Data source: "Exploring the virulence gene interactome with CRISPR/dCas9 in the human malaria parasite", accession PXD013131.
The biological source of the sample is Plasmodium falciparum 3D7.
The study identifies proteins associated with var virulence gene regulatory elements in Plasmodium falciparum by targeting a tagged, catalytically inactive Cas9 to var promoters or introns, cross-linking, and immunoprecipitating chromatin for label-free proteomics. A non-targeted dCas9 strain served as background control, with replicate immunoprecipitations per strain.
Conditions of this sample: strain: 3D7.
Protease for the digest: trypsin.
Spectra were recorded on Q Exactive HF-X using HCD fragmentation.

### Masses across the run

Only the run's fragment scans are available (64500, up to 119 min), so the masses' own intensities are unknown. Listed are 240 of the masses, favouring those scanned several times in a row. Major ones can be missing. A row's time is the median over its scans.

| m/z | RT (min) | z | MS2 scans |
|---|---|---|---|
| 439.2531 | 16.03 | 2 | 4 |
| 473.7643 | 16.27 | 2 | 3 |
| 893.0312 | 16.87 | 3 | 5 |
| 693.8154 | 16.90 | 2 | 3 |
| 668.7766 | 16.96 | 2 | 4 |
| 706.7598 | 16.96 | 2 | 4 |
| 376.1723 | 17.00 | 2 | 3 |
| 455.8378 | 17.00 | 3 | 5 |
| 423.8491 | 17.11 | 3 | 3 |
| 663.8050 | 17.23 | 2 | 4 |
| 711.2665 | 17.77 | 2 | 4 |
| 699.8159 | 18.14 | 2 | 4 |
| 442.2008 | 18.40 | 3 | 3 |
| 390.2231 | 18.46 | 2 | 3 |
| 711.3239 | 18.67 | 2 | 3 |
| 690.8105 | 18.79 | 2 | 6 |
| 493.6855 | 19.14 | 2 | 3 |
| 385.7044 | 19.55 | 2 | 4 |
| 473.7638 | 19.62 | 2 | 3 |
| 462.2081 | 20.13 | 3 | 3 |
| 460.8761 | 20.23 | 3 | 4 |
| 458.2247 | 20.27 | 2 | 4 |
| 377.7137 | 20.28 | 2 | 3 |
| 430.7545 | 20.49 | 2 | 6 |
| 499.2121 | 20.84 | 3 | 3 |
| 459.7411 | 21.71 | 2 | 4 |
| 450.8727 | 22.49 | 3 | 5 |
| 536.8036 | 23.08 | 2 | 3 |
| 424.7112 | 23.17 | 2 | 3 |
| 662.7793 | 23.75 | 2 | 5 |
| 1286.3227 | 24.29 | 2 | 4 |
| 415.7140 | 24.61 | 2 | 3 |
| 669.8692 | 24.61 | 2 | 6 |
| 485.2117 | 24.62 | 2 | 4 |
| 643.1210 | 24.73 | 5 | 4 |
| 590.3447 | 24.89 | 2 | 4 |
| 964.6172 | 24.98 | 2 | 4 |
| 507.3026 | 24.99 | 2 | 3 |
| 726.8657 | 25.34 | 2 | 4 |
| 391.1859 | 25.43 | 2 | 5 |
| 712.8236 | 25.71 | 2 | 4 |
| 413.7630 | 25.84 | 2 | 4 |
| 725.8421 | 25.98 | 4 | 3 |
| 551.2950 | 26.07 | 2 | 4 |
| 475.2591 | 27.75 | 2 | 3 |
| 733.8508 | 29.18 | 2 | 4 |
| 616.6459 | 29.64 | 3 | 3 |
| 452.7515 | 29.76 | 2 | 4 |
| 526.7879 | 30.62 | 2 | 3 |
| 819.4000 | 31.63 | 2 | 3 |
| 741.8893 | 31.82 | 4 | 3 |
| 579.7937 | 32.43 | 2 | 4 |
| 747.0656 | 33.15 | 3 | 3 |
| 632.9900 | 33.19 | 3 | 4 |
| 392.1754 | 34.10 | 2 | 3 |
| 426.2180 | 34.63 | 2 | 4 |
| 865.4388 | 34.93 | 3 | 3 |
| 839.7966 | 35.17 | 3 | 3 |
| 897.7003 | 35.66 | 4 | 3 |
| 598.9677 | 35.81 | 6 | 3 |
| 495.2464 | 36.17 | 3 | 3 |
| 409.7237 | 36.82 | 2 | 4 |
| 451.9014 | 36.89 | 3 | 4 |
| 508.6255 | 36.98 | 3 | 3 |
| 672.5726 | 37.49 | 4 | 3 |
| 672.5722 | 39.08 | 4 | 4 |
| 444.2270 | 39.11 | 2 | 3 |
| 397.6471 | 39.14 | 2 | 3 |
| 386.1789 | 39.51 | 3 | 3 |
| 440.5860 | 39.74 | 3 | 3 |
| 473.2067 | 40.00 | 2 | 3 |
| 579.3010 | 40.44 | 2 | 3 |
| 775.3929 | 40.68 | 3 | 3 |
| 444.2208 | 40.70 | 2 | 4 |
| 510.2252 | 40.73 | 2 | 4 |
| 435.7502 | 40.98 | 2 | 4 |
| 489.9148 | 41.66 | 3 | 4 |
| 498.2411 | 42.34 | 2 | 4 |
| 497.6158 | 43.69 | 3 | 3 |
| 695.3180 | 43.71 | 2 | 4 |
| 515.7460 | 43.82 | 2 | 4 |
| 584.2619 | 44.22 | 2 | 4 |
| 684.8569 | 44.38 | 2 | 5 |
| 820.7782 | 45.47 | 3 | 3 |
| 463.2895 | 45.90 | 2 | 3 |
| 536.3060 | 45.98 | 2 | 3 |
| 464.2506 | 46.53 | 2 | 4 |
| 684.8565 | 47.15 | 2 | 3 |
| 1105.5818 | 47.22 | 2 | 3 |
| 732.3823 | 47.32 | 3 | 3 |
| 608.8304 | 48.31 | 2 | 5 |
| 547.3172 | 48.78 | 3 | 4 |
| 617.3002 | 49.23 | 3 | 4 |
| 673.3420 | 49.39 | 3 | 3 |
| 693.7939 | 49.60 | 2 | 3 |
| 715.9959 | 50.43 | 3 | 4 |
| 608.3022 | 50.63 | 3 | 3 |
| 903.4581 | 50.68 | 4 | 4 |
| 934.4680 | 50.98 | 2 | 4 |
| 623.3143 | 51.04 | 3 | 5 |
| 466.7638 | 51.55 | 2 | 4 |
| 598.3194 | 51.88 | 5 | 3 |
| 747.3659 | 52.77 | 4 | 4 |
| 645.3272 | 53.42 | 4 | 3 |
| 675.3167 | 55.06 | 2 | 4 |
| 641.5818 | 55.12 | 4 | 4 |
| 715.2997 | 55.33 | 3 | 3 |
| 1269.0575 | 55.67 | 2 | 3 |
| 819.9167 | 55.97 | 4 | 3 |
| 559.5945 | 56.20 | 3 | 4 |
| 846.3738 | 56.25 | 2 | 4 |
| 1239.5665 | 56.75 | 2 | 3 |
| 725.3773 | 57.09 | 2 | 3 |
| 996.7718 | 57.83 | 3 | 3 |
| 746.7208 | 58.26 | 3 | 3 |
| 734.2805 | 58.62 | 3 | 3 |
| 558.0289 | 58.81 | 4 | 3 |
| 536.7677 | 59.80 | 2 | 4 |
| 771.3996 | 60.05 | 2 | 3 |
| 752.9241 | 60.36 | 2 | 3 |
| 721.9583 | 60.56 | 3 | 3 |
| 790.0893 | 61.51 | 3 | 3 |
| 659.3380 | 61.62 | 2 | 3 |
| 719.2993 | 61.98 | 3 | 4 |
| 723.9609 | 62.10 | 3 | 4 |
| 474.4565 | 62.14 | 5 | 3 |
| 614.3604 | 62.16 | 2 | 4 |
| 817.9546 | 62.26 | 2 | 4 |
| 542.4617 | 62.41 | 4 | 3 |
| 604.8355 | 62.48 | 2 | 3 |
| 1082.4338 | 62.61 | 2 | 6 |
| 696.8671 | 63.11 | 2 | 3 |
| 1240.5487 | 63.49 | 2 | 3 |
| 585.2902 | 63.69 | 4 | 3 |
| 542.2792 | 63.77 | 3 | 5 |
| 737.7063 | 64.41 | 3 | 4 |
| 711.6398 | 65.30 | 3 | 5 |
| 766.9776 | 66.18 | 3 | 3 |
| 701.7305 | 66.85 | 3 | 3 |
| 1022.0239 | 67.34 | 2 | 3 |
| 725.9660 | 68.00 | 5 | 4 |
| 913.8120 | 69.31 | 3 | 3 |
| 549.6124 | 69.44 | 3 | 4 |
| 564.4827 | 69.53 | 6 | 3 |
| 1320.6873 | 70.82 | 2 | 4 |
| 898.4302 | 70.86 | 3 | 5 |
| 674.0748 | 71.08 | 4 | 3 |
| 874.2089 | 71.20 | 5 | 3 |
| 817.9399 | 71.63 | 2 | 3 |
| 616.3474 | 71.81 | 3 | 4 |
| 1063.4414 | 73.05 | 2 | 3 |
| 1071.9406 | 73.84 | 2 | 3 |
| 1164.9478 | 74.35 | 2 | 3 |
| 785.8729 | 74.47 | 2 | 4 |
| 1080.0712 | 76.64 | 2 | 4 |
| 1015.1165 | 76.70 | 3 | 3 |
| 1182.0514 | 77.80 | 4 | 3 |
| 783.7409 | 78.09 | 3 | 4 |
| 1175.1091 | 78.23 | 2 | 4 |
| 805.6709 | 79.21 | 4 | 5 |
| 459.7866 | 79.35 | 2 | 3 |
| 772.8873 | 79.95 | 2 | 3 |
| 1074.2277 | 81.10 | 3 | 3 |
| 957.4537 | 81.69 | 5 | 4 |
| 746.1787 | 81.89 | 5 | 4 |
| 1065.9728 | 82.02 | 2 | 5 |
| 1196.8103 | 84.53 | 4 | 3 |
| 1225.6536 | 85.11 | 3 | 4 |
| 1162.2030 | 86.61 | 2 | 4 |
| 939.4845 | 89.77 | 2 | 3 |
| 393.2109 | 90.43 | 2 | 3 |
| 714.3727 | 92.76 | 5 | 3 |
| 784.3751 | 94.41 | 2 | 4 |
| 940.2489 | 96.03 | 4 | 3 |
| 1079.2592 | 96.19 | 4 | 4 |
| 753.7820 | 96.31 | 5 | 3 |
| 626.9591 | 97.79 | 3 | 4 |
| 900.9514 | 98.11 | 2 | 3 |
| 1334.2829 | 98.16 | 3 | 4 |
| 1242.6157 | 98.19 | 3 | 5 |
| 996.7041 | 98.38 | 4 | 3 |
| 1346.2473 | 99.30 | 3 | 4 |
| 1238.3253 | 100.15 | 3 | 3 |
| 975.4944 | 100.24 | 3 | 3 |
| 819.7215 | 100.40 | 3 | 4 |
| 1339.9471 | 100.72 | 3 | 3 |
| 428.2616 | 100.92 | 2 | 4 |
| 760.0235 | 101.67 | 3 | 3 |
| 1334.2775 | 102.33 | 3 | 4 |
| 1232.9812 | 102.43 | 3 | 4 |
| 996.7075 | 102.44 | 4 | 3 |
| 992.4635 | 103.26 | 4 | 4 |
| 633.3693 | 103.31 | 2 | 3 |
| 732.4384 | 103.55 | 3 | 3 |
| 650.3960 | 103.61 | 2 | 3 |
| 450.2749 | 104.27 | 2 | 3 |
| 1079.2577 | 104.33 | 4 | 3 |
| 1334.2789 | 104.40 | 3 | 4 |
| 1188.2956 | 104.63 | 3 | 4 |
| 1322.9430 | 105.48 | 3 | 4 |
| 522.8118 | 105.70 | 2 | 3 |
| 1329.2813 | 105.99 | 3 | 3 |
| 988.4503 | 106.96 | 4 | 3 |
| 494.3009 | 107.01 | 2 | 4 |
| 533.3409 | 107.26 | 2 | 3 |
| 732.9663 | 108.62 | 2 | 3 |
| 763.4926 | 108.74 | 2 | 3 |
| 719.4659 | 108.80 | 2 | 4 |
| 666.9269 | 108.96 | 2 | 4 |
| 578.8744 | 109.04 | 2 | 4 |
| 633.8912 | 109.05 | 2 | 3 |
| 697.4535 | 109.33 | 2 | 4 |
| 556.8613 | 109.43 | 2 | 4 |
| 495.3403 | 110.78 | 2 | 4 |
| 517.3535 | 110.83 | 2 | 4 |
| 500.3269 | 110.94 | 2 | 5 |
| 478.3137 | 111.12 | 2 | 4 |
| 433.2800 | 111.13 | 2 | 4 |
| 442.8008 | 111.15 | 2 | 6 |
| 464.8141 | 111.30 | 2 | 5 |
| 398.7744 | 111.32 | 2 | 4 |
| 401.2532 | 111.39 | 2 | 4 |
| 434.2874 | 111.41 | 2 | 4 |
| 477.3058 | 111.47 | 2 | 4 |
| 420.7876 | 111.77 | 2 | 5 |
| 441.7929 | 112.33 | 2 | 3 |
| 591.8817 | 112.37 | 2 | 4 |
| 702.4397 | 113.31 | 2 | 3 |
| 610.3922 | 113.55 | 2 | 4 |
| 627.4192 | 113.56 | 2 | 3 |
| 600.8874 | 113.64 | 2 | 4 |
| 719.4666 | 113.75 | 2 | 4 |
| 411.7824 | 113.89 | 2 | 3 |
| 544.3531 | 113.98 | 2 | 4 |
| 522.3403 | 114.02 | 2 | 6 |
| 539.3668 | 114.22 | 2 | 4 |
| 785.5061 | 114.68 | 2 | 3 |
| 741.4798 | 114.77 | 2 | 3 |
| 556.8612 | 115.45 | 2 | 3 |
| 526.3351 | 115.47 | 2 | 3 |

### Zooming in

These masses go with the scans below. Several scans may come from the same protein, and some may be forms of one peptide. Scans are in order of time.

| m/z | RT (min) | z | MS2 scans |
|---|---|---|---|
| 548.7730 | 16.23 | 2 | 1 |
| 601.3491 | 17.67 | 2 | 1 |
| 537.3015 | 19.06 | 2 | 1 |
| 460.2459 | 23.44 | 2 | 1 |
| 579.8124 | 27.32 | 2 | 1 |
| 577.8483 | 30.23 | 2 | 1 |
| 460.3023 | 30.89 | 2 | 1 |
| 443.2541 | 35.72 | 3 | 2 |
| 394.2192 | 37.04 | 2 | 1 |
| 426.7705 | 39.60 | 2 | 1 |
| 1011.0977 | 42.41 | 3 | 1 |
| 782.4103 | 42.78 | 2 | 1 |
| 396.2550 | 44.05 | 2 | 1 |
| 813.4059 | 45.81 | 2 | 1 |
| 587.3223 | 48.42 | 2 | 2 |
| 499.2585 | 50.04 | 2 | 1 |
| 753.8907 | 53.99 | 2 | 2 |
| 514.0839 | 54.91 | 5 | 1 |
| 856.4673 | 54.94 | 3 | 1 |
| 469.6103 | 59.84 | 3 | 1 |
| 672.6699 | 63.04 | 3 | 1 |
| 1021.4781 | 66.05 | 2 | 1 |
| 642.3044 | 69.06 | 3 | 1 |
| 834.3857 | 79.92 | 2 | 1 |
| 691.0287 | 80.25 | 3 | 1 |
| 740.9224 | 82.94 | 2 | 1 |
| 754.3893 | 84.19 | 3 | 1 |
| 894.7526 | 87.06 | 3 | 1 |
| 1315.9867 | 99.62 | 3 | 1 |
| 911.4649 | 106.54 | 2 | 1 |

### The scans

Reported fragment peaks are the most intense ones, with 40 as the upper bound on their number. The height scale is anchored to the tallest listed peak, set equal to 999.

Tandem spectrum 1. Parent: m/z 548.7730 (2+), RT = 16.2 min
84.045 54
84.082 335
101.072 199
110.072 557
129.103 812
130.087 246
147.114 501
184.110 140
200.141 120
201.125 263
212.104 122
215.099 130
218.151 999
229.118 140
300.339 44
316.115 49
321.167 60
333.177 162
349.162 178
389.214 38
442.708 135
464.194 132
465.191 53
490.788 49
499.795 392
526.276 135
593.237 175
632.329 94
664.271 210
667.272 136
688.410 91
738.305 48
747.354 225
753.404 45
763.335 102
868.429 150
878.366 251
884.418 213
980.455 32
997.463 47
Peaks accounted for:
y1 147.114
y3 389.214
y4 526.276
y6 753.404
y7 868.429
y8 997.463
b2 229.118
y1-H2O 129.103
y1-NH3 130.087
y8-NH3 980.455
a2 201.125
imm(E-H2O) 84.045
imm(K-NH3) 84.082
imm(Q) 101.072
imm(H) 110.072
Assignment: VEDNIHQNK, 99%
From: ethanolamine kinase (PF3D7_1124600, Q8IIB7)

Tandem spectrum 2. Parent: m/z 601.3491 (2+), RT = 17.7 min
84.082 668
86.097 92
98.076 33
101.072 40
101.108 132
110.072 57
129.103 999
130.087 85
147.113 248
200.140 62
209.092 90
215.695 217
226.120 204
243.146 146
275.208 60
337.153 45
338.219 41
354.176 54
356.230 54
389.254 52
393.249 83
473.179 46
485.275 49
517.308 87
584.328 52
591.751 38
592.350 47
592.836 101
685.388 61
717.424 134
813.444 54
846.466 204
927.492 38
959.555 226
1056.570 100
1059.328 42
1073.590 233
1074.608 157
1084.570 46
Peaks accounted for:
y1 147.113
y2 275.208
y3 389.254
y4 517.308
y6 717.424
y7 846.466
y8 959.555
y9 1073.590
b2 243.146
b3 356.230
b4 485.275
b6 685.388
b7 813.444
b8 927.492
y1-H2O 129.103
y1-NH3 130.087
y9-NH3 1056.570
b2-NH3 226.120
b3-H2O 338.219
a1 101.108
precursor-H2O 2+ 592.350
precursor-NH3 2+ 592.836
imm(K-NH3) 84.082
imm(L/I) 86.097
imm(Q) 101.072
Assignment: KNIESIQNKK, 99%
From: Merozoite surface protein 9 (MSP9, Q8I5D2)

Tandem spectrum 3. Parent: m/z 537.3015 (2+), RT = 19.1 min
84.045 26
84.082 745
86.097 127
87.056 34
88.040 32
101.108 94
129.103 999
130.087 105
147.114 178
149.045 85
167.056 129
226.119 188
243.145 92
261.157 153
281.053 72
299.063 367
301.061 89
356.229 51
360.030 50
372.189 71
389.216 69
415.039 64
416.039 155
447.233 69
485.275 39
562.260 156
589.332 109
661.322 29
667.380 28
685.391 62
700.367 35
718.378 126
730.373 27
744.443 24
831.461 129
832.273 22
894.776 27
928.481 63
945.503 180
Against scan 2, the neutral mass is about 128.10 Da lighter. Shared peaks include that scan's b2, b3, b4, b6 and y1. Moved by the same mass: scan 2's y3 to 261.157 (y2 here), y4 to 389.216 (y3 here), y6 to 589.332 (y5 here), y7 to 718.378 (y6 here), y8 to 831.461 (y7 here).
Peaks accounted for:
y1 147.114
y2 261.157
y3 389.216
y5 589.332
y6 718.378
y7 831.461
y8 945.503
b2 243.145
b3 356.229
b4 485.275
b6 685.391
y1-H2O 129.103
y1-NH3 130.087
y3-NH3 372.189
y6-H2O 700.367
y8-NH3 928.481
b2-NH3 226.119
b6-H2O 667.380
a1 101.108
imm(E-H2O) 84.045
imm(K-NH3) 84.082
imm(L/I) 86.097
imm(N) 87.056
Assignment: KNIESIQNK, 99%
From: Merozoite surface protein 9 (MSP9, Q8I5D2)

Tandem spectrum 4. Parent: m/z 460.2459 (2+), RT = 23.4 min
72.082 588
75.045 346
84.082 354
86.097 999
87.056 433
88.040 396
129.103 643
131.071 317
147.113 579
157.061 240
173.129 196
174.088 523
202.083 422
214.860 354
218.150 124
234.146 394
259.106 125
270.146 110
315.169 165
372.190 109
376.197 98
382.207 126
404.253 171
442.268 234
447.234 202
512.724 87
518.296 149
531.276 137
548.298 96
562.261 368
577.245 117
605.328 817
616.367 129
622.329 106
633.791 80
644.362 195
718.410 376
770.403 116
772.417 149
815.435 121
Peaks accounted for:
y1 147.113
y2 234.146
y4 404.253
y5 518.296
y6 605.328
y7 718.410
b2 202.083
b3 315.169
y1-H2O 129.103
a1 87.056
a2 174.088
SNG internal 259.106
LSNG internal 372.190
imm(K-NH3) 84.082
imm(L/I) 86.097
Assignment: NSLSNGISK, 98%
From: Nucleoplasmin-like domain-containing protein (PF3D7_0813300, C0H4U4)

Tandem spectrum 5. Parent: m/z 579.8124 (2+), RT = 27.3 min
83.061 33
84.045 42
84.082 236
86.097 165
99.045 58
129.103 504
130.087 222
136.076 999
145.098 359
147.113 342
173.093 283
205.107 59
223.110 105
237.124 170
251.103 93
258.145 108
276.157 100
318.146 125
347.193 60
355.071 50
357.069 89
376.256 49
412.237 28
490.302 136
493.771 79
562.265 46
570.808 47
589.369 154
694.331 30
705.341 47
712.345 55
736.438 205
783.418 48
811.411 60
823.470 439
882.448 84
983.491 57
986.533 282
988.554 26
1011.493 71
Peaks accounted for:
y1 147.113
y3 376.256
y4 490.302
y5 589.369
y6 736.438
y7 823.470
y7 2+ 412.237
y8 986.533
y8 2+ 493.771
b2 173.093
y1-H2O 129.103
y1-NH3 130.087
b3-H2O 318.146
a2 145.098
precursor-H2O 2+ 570.808
YS-CO internal 223.110
YS internal 251.103
imm(K-NH3) 84.082
imm(Y) 136.076
Assignment: ATYSFVNTKK, 99%
From: Merozoite surface protein 9 (MSP9, Q8I5D2)

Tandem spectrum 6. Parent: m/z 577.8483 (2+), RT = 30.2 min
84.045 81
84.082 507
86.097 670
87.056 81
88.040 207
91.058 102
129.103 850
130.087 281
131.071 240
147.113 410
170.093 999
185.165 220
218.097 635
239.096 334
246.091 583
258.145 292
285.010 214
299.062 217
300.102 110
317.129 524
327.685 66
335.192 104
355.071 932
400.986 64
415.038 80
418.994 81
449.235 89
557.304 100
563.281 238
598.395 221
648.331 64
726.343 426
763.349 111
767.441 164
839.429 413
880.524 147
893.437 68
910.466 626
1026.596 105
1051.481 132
Peaks accounted for:
y1 147.113
y5 598.395
y9 1026.596
b5 557.304
b6 2+ 327.685
b7 767.441
b8 880.524
y1-H2O 129.103
y1-NH3 130.087
y2-NH3 258.145
imm(Q-NH3) 84.045
imm(K-NH3) 84.082
imm(L/I) 86.097
imm(N) 87.056
Assignment: KSNNLPLIQK, 99%
From: Clathrin heavy chain (PF3D7_1219100, Q8I5L6)
Further peaks fit a co-eluting peptide: NMALYNNSTK (2+, m/z 578.28): b2 246.091, b3 317.129, y3 335.192, y4 449.235, y5 563.281, y6 726.343, y7 839.429, y8 910.466

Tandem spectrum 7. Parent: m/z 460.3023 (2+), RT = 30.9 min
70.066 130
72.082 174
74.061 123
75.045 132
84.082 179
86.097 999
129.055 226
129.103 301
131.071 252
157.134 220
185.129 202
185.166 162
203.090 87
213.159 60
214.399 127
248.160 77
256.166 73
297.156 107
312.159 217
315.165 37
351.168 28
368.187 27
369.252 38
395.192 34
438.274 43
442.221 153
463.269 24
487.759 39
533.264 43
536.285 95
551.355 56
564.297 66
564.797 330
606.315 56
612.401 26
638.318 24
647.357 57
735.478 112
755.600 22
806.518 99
Peaks accounted for:
y3 438.274
y4 551.355
y6 735.478
y7 806.518
b2 185.129
b3 256.166
b4 369.252
y1-H2O 129.103
a2 157.134
imm(K-NH3) 84.082
imm(L/I) 86.097
Assignment: IAALLYKK, 99%
From: Clathrin heavy chain (PF3D7_1219100, Q8I5L6)

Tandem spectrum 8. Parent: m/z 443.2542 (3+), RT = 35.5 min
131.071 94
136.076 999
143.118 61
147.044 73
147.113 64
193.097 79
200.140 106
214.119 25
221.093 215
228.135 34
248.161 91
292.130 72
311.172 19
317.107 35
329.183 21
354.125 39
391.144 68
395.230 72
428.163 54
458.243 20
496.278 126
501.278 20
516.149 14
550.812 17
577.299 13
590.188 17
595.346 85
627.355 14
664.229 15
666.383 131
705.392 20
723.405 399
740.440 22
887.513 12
Peaks accounted for:
y1 147.113
y5 627.355
y6 740.440
y7 887.513
y8 2+ 501.278
y9 2+ 550.812
b2 228.135
y6-NH3 723.405
a2 200.140
LQS-H2O internal 311.172
LQS internal 329.183
Assignment: NLVNFLQSHKK, 99%
From: Merozoite surface protein 9 (MSP9, Q8I5D2)

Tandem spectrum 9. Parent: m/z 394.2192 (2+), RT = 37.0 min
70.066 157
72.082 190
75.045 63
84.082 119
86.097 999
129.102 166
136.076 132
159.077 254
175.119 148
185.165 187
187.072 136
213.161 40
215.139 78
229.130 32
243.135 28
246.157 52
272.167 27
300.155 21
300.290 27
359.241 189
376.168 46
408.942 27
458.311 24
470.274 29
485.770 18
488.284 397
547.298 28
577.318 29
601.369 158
Peaks accounted for:
y1 175.119
y2 246.157
y3 359.241
y4 488.284
y5 601.369
b2 187.072
b3 300.155
y2-NH3 229.130
y4-H2O 470.274
a2 159.077
IE-CO internal 215.139
IE internal 243.135
imm(L/I) 86.097
Assignment: DAIEIAR, 99%
From: Clathrin heavy chain (PF3D7_1219100, Q8I5L6)

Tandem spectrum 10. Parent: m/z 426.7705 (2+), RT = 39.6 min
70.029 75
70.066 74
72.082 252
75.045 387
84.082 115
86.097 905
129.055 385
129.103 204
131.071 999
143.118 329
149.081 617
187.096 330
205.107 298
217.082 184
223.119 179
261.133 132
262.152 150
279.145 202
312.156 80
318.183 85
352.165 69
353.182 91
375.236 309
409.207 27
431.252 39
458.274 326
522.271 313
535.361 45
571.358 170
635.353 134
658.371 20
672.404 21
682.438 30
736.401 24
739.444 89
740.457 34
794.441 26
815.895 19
Peaks accounted for:
y4 535.361
y5 682.438
y6 739.444
b3 318.183
y1-H2O 129.103
a2 143.118
imm(K-NH3) 84.082
imm(L/I) 86.097
Assignment: LGFFIKK, 90%
From: Nucleoplasmin-like domain-containing protein (PF3D7_0813300, C0H4U4)
Further peaks fit a co-eluting peptide: DTLM(ox)ISR (2+, m/z 426.22): b2 217.082, y2 262.152, y3 375.236, y4 522.271, y5 635.353, y6 736.401

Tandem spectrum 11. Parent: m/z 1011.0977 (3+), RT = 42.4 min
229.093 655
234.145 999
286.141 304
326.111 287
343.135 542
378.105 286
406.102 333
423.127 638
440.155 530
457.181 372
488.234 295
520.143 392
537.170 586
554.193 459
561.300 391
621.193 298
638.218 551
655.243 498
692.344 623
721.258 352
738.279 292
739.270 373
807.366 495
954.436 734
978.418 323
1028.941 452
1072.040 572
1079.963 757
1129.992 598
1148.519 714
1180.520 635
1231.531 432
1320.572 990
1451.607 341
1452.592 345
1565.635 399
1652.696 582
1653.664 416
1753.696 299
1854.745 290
Peaks accounted for:
y2 234.145
y5 561.300
y6 692.344
y7 807.366
y8 954.436
y10 1148.519
y12 1320.572
y13 1451.607
y14 1565.635
y15 1652.696
y18 2+ 978.418
y19 2+ 1028.941
y21 2+ 1129.992
y22 2+ 1180.520
b3 229.093
b4 343.135
b5 457.181
b4-NH3 326.111
b5-NH3 440.155
b6-NH3 554.193
b7-NH3 655.243
Assignment: GGNNNNTTTTTTTTSNMGDGHFDMNNVSK, 99%
From: Clathrin heavy chain (PF3D7_1219100, Q8I5L6)

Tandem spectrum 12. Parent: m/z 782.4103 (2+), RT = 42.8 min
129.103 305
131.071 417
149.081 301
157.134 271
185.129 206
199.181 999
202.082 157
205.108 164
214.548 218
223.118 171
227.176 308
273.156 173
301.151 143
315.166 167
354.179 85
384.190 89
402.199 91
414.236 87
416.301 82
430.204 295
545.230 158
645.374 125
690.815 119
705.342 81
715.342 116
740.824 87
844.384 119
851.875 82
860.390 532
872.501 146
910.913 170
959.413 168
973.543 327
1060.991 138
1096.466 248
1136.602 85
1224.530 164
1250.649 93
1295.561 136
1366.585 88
Peaks accounted for:
y3 416.301
y5 645.374
y7 872.501
y8 973.543
y9 1136.602
y10 1250.649
b2 185.129
a2 157.134
Assignment: ALENYTNINDIKR, 99%
From: Clathrin heavy chain (PF3D7_1219100, Q8I5L6)

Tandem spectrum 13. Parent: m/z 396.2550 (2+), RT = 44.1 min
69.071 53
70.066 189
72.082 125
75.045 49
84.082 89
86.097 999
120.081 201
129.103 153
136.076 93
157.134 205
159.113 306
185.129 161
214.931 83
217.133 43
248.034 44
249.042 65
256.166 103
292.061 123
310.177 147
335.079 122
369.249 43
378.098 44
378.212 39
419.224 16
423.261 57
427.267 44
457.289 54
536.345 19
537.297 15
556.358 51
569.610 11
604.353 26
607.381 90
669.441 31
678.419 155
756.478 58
Against scan 7, the neutral mass is about 128.09 Da lighter. Recurring here: scan 7's b2, b3 and b4. Moved by the same mass: that scan's y3 to 310.177 (y2 here), y4 to 423.261 (y3 here), y6 to 607.381 (y5 here), y7 to 678.419 (y6 here).
Peaks accounted for:
y2 310.177
y3 423.261
y4 536.345
y5 607.381
y6 678.419
b2 185.129
b3 256.166
b4 369.249
y1-H2O 129.103
a2 157.134
imm(K-NH3) 84.082
imm(L/I) 86.097
imm(Y) 136.076
Assignment: IAALLYK, 99%
From: Clathrin heavy chain (PF3D7_1219100, Q8I5L6)

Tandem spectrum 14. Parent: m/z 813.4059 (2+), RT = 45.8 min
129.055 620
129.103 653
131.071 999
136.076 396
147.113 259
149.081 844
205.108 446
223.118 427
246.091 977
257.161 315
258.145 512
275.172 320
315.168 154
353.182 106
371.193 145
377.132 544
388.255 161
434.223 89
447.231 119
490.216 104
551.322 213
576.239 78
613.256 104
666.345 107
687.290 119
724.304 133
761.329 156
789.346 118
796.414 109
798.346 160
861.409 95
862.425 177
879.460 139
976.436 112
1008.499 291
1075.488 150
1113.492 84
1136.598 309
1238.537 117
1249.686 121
Peaks accounted for:
y1 147.113
y2 275.172
y3 388.255
y4 551.322
y5 666.345
y7 879.460
y8 1008.499
y9 1136.598
y10 1249.686
b2 246.091
b3 377.132
b4 490.216
b7 861.409
b9 1075.488
b10 1238.537
y1-H2O 129.103
y2-H2O 257.161
y2-NH3 258.145
y7-NH3 862.425
imm(Y) 136.076
Assignment: MNMLKENVDYIQK, 99%
From: Merozoite surface protein 9 (MSP9, Q8I5D2)

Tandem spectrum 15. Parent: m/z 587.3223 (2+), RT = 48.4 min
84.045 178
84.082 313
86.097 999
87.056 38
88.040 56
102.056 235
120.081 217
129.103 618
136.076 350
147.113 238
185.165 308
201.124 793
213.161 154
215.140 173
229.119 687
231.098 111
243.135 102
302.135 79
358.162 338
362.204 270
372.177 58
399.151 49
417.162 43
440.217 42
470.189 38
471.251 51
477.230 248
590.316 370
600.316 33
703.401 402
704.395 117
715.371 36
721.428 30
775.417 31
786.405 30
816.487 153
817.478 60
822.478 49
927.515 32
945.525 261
Peaks accounted for:
y1 147.113
y4 362.204
y5 477.230
y6 590.316
y7 703.401
y8 816.487
y9 945.525
b2 229.119
b3 358.162
b4 471.251
y1-H2O 129.103
y9-H2O 927.515
a2 201.124
EI-CO internal 215.140
EI internal 243.135
EEI internal 372.177
imm(E-H2O) 84.045
imm(K-NH3) 84.082
imm(L/I) 86.097
imm(D) 88.040
imm(E) 102.056
Assignment: VEEIIIDGTGK, 99%
From: Eukaryotic translation initiation factor 2 subunit beta (PF3D7_1010600, Q8IJT9)

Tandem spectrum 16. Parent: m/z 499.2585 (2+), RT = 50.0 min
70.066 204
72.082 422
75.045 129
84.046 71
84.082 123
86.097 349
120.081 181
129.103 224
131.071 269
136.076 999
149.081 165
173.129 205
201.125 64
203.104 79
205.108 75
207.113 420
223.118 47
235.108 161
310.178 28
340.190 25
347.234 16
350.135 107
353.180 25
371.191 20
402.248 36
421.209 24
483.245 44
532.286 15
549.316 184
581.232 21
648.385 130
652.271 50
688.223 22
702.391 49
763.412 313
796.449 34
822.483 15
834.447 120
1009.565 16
Peaks accounted for:
y3 402.248
y4 549.316
y5 648.385
y6 763.412
y7 834.447
b2 235.108
b3 350.135
y4-NH3 532.286
a2 207.113
imm(V) 72.082
imm(Q-NH3) 84.046
imm(F) 120.081
imm(Y) 136.076
Assignment: YADVFQVR, 99%
From: Aminodeoxychorismate lyase (PF3D7_1458400, Q8IKP7)

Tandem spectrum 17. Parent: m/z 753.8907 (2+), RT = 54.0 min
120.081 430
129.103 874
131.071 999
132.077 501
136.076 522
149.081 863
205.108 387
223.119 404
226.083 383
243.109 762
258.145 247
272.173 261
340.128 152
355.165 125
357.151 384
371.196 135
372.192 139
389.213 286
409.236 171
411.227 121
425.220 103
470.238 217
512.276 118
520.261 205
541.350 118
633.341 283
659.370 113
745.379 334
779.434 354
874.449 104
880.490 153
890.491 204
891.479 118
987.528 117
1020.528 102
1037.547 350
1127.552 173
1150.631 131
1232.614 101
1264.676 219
Peaks accounted for:
y3 389.213
y4 520.261
y5 633.341
y7 890.491
y8 1037.547
y9 1150.631
y10 1264.676
b2 243.109
b3 357.151
b4 470.238
b7 874.449
b8 987.528
b10 1232.614
y1-H2O 129.103
y2-NH3 258.145
y3-NH3 372.192
y8-NH3 1020.528
b2-NH3 226.083
b3-NH3 340.128
precursor-NH3 2+ 745.379
imm(F) 120.081
Assignment: NQNLFKELMNQK, 99%
From: Merozoite surface protein 9 (MSP9, Q8I5D2)

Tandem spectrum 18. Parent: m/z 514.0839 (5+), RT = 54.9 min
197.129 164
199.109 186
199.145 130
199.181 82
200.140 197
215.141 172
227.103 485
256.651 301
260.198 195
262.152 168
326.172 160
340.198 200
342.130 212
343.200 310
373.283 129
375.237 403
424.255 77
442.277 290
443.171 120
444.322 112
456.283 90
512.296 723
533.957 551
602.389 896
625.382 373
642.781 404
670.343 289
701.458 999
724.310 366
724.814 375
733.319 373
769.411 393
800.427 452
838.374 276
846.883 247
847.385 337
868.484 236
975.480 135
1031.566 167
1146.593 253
Peaks accounted for:
y2 262.152
y3 375.237
y4 512.296
y4 2+ 256.651
y5 625.382
y9 1031.566
y10 1146.593
y14 2+ 800.427
y14 3+ 533.957
b2 199.145
b7 769.411
b8 868.484
b6-NH3 2+ 326.172
PDE internal 342.130
VKD internal 343.200
Assignment: VVKPDETVVPEVKDGYSVIHLSR, 90%
From: Nucleoplasmin-like domain-containing protein (PF3D7_0813300, C0H4U4)

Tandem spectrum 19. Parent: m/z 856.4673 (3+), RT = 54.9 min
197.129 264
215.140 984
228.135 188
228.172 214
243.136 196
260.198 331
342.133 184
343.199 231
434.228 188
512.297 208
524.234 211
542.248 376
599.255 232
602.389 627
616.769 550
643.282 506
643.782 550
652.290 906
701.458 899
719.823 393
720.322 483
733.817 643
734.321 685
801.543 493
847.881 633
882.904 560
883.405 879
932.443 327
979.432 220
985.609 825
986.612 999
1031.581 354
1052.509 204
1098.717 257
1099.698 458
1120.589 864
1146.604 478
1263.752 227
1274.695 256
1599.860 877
Peaks accounted for:
y4 512.297
y10 1146.604
y11 1274.695
y14 1599.860
y20 2+ 1120.589
Assignment: VVKPDETVVPEVKDGYSVIHLSR picked at isotope +1, 90%
From: Nucleoplasmin-like domain-containing protein (PF3D7_0813300, C0H4U4)

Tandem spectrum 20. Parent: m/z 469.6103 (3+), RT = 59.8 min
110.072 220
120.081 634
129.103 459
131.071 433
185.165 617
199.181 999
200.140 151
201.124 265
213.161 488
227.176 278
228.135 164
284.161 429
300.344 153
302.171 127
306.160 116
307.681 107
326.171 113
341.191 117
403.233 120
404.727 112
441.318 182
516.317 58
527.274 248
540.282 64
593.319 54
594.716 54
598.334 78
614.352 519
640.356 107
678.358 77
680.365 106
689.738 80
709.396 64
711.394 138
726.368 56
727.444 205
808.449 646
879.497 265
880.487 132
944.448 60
Peaks accounted for:
y3 341.191
y4 527.274
y5 640.356
y6 711.394
y7 808.449
y7 2+ 404.727
b2 227.176
y1-H2O 129.103
a2 199.181
ITS-H2O internal 284.161
ITS internal 302.171
imm(H) 110.072
Assignment: IITSIAPAIWGHK, 99%
From: DNA replication licensing factor MCM2 (PF3D7_1417800, Q8ILR7)

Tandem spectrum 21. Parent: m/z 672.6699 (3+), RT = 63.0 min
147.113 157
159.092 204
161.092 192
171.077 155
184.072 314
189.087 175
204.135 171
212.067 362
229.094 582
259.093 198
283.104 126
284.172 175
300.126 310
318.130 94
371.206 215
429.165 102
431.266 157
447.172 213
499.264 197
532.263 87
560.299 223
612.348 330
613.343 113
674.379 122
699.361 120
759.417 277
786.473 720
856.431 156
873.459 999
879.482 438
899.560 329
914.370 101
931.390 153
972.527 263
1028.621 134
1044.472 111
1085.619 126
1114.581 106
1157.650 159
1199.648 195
Peaks accounted for:
y1 147.113
y2 284.172
y3 371.206
y4 499.264
y5 612.348
y6 759.417
y7 873.459
y8 972.527
y9 1085.619
y10 1199.648
b2 229.094
b3 300.126
b4 429.165
b8 931.390
b9 1044.472
y7-NH3 856.431
b2-NH3 212.067
b3-NH3 283.104
b8-NH3 914.370
EE internal 259.093
Assignment: NNAEEMKNLVNFLQSHK, 99%
From: Merozoite surface protein 9 (MSP9, Q8I5D2)
Further peaks fit a co-eluting peptide: TSEEILLENIGK (2+, m/z 673.36): b2 189.087, y2 204.135, b3 318.130, b4 447.172, y7 786.473, y8 899.560, y10 1157.650

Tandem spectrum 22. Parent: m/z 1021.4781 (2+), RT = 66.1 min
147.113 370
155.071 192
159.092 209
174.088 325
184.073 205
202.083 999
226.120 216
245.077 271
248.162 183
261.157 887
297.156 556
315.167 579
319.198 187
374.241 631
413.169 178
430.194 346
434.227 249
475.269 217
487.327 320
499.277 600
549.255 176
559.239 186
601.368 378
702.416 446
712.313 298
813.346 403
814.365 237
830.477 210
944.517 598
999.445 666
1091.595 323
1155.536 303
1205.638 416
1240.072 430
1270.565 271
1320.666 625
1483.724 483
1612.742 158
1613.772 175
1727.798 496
Peaks accounted for:
y1 147.113
y2 261.157
y3 374.241
y4 487.327
y5 601.368
y6 702.416
y7 830.477
y8 944.517
y9 1091.595
y10 1205.638
y11 1320.666
y12 1483.724
y14 1727.798
b2 202.083
b3 315.167
b4 430.194
b5 559.239
b2-H2O 184.073
b3-H2O 297.156
b4-NH3 413.169
a2 174.088
DE internal 245.077
Assignment: NSIDEYDNFNQTNLLNK, 99%
From: Clathrin heavy chain (PF3D7_1219100, Q8I5L6)

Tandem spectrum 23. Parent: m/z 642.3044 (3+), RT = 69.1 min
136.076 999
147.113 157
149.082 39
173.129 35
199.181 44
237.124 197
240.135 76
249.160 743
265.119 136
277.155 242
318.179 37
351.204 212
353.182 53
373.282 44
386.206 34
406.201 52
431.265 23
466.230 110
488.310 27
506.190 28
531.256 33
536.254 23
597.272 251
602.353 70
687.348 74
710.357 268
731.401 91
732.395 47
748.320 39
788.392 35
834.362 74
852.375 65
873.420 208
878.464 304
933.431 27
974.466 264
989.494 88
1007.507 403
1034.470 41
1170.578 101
Peaks accounted for:
y1 147.113
y3 351.204
y4 466.230
y5 597.272
y6 710.357
y7 873.420
y8 974.466
b3 386.206
b7 852.375
y2-NH3 277.155
b2-H2O 240.135
b4-H2O 531.256
b6-NH3 748.320
b7-H2O 834.362
b8-H2O 933.431
YT-CO internal 237.124
YT internal 265.119
imm(Y) 136.076
Assignment: EKQYTDSVTYLMDGFK, 99%
From: Merozoite surface protein 9 (MSP9, Q8I5D2)
Further peaks fit a co-eluting peptide: LYEFENDLLK (2+, m/z 642.33): y3 373.282, b3 406.201, y4 488.310, y5 602.353, y7 878.464, y8 1007.507, y9 1170.578

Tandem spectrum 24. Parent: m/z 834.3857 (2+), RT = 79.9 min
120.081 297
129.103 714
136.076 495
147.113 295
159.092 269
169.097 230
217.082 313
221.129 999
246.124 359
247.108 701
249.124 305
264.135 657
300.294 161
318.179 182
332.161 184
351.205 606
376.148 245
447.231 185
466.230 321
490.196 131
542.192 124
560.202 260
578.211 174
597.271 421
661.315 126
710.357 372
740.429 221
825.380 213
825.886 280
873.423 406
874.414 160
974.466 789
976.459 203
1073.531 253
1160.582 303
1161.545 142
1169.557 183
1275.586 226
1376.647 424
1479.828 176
Compared with scan 23, this peptide measures about 257.13 Da lighter. Recurring here: scan 23's y1, y3, y4, y5, y6, y7 and y8.
Peaks accounted for:
y1 147.113
y3 351.205
y4 466.230
y5 597.271
y6 710.357
y7 873.423
y8 974.466
y9 1073.531
y10 1160.582
y11 1275.586
y12 1376.647
y1-H2O 129.103
b3-NH3 376.148
b4-H2O 490.196
b5-NH3 578.211
a2 264.135
precursor-H2O 2+ 825.380
precursor-NH3 2+ 825.886
TD internal 217.082
imm(F) 120.081
imm(Y) 136.076
Assignment: QYTDSVTYLMDGFK, 99%
From: Merozoite surface protein 9 (MSP9, Q8I5D2)

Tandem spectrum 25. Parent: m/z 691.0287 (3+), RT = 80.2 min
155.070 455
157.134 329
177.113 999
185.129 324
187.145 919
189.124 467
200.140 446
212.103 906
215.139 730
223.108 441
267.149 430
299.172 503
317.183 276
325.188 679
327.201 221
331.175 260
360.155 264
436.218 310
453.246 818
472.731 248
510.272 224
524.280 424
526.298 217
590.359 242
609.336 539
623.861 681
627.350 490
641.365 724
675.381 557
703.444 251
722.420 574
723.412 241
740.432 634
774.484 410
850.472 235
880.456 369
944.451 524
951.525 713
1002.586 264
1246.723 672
Peaks accounted for:
y5 590.359
y6 703.444
y7 774.484
y9 1002.586
y11 1246.723
y11 2+ 623.861
Assignment: SGESYVTTPFDIALSISKR, 90%
From: threonine--tRNA ligase (PF3D7_1126000, Q8IIA4)

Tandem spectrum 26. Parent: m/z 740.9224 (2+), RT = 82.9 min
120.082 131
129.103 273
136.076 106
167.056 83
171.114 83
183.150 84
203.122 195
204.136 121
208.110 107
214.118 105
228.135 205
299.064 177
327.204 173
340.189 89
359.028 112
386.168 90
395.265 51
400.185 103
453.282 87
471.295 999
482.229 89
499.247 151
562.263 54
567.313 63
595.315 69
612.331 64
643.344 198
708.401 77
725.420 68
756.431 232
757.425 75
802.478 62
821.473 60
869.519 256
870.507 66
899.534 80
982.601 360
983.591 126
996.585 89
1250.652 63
Peaks accounted for:
y2 204.136
y5 471.295
y7 643.344
y8 756.431
y9 869.519
y10 982.601
b4 400.185
b6 612.331
b7 725.420
y1-H2O 129.103
b5-NH3 482.229
b6-NH3 595.315
b7-NH3 708.401
b8-NH3 821.473
LG internal 171.114
NV internal 214.118
IN internal 228.135
INV internal 327.204
Assignment: GDINVLLLGDPGLGK, 99%
From: DNA replication licensing factor MCM2 (PF3D7_1417800, Q8ILR7)

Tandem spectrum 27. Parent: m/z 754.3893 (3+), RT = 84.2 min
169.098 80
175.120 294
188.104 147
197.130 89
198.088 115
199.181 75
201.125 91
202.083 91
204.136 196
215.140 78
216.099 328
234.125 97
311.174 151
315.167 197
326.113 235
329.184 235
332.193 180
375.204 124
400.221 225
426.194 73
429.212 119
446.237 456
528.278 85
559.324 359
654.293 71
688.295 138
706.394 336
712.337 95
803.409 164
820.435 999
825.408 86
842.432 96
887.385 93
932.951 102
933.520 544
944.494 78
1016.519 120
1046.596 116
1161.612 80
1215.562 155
Peaks accounted for:
y2 204.136
y3 332.193
y4 446.237
y5 559.324
y6 706.394
y7 820.435
y8 933.520
y9 1046.596
y10 1161.612
b2 216.099
b3 329.184
b4 400.221
b5 528.278
b9 842.432
b13 1215.562
y3-NH3 315.167
y4-NH3 429.212
y7-NH3 803.409
b2-H2O 198.088
b3-H2O 311.174
b8-NH3 712.337
b9-NH3 825.408
a2 188.104
TL-H2O internal 197.130
SN internal 202.083
TL internal 215.140
INF internal 375.204
Assignment: NTLAQSGGLGSNDLINFLNQGK, 99%
From: Merozoite surface protein 9 (MSP9, Q8I5D2)

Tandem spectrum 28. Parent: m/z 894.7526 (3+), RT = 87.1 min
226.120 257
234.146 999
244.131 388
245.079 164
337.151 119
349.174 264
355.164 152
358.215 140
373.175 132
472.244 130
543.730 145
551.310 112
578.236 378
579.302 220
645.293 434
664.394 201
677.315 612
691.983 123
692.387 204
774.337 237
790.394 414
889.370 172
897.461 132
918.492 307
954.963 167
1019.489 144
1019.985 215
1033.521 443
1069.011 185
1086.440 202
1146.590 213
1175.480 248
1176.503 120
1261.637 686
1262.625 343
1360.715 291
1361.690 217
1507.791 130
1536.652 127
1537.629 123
Peaks accounted for:
y2 234.146
y3 349.174
y5 578.236
y6 677.315
y7 790.394
y8 918.492
y9 1033.521
y10 1146.590
y11 1261.637
y12 1360.715
y13 1507.791
y17 2+ 897.461
y18 2+ 954.963
y19 2+ 1019.489
y20 2+ 1069.011
b5 645.293
b6 774.337
b7 889.370
b11 1175.480
b14 1536.652
b10-H2O 1086.440
b10-H2O 2+ 543.730
DK internal 244.131
ED internal 245.079
EDK-H2O internal 355.164
EDK internal 373.175
EDKV internal 472.244
y19 2+ isotope 1019.985
Assignment: (ac)-MEDKVEDAGSAFVDLDKIVNDDSK, 99%
From: Eukaryotic translation initiation factor 2 subunit beta (PF3D7_1010600, Q8IJT9)

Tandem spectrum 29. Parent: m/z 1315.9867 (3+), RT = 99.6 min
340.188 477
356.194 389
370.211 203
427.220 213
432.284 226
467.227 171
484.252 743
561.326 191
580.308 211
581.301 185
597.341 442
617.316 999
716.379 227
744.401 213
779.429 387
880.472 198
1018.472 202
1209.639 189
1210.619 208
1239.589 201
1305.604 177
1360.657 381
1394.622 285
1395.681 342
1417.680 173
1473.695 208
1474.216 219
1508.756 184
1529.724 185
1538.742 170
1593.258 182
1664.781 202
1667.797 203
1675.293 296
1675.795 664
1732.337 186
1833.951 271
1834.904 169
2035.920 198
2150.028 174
Peaks accounted for:
y4 432.284
y5 561.326
y14 1664.781
y17 2035.920
y17 2+ 1018.472
y25 2+ 1473.695
y28 2+ 1675.293
b3 356.194
b4 484.252
b5 597.341
b6 744.401
y12-NH3 1417.680
y27-NH3 2+ 1593.258
b4-NH3 467.227
b5-NH3 580.308
b10-H2O 1209.639
b10-NH3 1210.619
y28 2+ isotope 1675.795
Assignment: NIQQIFQQNILENDVLNQETEEEMEKQVEAITK, 90%
From: Merozoite surface protein 9 (MSP9, Q8I5D2)

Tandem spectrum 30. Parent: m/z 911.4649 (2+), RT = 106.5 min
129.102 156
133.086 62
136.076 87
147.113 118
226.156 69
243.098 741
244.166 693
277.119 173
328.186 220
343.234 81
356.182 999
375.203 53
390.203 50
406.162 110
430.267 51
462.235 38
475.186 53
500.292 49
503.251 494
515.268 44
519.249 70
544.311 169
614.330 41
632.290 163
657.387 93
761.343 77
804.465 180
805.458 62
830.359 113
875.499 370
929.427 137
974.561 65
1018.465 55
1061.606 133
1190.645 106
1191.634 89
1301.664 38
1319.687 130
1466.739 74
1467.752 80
Peaks accounted for:
y1 147.113
y2 244.166
y3 343.234
y4 430.267
y5 544.311
y6 657.387
y7 804.465
y8 875.499
y9 974.561
y10 1061.606
y11 1190.645
y12 1319.687
y13 1466.739
b2 243.098
b3 356.182
b4 503.251
b5 632.290
b6 761.343
b9 1018.465
y1-H2O 129.102
y2-H2O 226.156
y12-H2O 1301.664
b7-H2O 830.359
b8-H2O 929.427
a3 328.186
FE internal 277.119
FIN internal 375.203
ELF internal 390.203
FEE internal 406.162
FINS internal 462.235
ELFE internal 519.249
y13 isotope 1467.752
Assignment: (ac)-AELFEESVAFINSVPK, 99%
From: Acyl-CoA binding protein, isoform 1, ACBP1 (PF3D7_1001100.1, Q8IK25)

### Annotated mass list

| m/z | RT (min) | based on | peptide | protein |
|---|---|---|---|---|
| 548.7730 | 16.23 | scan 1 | VEDNIHQNK | ethanolamine kinase (Q8IIB7) |
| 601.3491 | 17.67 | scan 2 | KNIESIQNKK | MSP9 |
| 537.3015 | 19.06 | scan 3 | KNIESIQNK | MSP9 |
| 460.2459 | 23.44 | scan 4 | NSLSNGISK | Nucleoplasmin-like domain-containing protein (C0H4U4) |
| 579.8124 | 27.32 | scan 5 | ATYSFVNTKK | MSP9 |
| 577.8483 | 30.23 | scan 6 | KSNNLPLIQK | Clathrin heavy chain (Q8I5L6) |
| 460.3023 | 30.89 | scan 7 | IAALLYKK | Clathrin heavy chain (Q8I5L6) |
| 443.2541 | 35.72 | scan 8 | NLVNFLQSHKK | MSP9 |
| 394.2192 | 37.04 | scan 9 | DAIEIAR | Clathrin heavy chain (Q8I5L6) |
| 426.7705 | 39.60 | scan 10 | LGFFIKK | Nucleoplasmin-like domain-containing protein (C0H4U4) |
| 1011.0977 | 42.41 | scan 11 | GGNNNNTTTTTTTTSNMGDGHFDMNNVSK | Clathrin heavy chain (Q8I5L6) |
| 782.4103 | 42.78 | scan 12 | ALENYTNINDIKR | Clathrin heavy chain (Q8I5L6) |
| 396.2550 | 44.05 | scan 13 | IAALLYK | Clathrin heavy chain (Q8I5L6) |
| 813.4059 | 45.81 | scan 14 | MNMLKENVDYIQK | MSP9 |
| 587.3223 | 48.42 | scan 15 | VEEIIIDGTGK | Eukaryotic translation initiation factor 2 subunit beta (Q8IJT9) |
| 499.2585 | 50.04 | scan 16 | YADVFQVR | Aminodeoxychorismate lyase (Q8IKP7) |
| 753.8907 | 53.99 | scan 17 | NQNLFKELMNQK | MSP9 |
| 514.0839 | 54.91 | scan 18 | VVKPDETVVPEVKDGYSVIHLSR | Nucleoplasmin-like domain-containing protein (C0H4U4) |
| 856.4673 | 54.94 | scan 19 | VVKPDETVVPEVKDGYSVIHLSR picked at isotope +1 | Nucleoplasmin-like domain-containing protein (C0H4U4) |
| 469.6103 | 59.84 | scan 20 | IITSIAPAIWGHK | DNA replication licensing factor MCM2 (Q8ILR7) |
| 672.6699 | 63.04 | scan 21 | NNAEEMKNLVNFLQSHK | MSP9 |
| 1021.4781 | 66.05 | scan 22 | NSIDEYDNFNQTNLLNK | Clathrin heavy chain (Q8I5L6) |
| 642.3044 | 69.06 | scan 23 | EKQYTDSVTYLMDGFK | MSP9 |
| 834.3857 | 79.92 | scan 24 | QYTDSVTYLMDGFK | MSP9 |
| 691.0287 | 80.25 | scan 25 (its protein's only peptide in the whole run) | SGESYVTTPFDIALSISKR | threonine--tRNA ligase (Q8IIA4) (rests on one peptide) |
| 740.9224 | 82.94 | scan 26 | GDINVLLLGDPGLGK | DNA replication licensing factor MCM2 (Q8ILR7) |
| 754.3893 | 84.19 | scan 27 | NTLAQSGGLGSNDLINFLNQGK | MSP9 |
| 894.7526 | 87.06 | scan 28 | (ac)-MEDKVEDAGSAFVDLDKIVNDDSK | Eukaryotic translation initiation factor 2 subunit beta (Q8IJT9) |
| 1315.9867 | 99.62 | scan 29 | NIQQIFQQNILENDVLNQETEEEMEKQVEAITK | MSP9 |
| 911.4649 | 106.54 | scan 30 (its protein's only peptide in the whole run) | (ac)-AELFEESVAFINSVPK | Acyl-CoA binding protein, isoform 1, ACBP1 (Q8IK25) (rests on one peptide) |

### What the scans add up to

- Scans 2, 3, 5, 8, 14, 17, 21, 23, 24, 27 and 29: 11 peptides of Merozoite surface protein 9 (MSP9, Q8I5D2). These scans cover residues 82-97, 109-126, 133-142, 162-196, 312-333 and 628-660 of its 743 residues.
- Scans 4, 10, 18 and 19: 3 peptides of Nucleoplasmin-like domain-containing protein (PF3D7_0813300, C0H4U4). These scans cover residues 6-28, 129-137 and 292-298 of its 315 residues.
- Scans 6, 7, 9, 11, 12, 13 and 22: 7 peptides of Clathrin heavy chain (PF3D7_1219100, Q8I5L6). These scans cover residues 744-756, 767-795, 1762-1771, 1803-1819, 1831-1838 and 1857-1863 of its 1997 residues.
- Scans 15 and 28: 2 peptides of Eukaryotic translation initiation factor 2 subunit beta (PF3D7_1010600, Q8IJT9). These scans cover residues 1-24 and 45-55 of its 222 residues.
- Scans 20 and 26: 2 peptides of DNA replication licensing factor MCM2 (PF3D7_1417800, Q8ILR7). These scans cover residues 490-502 and 552-566 of its 971 residues.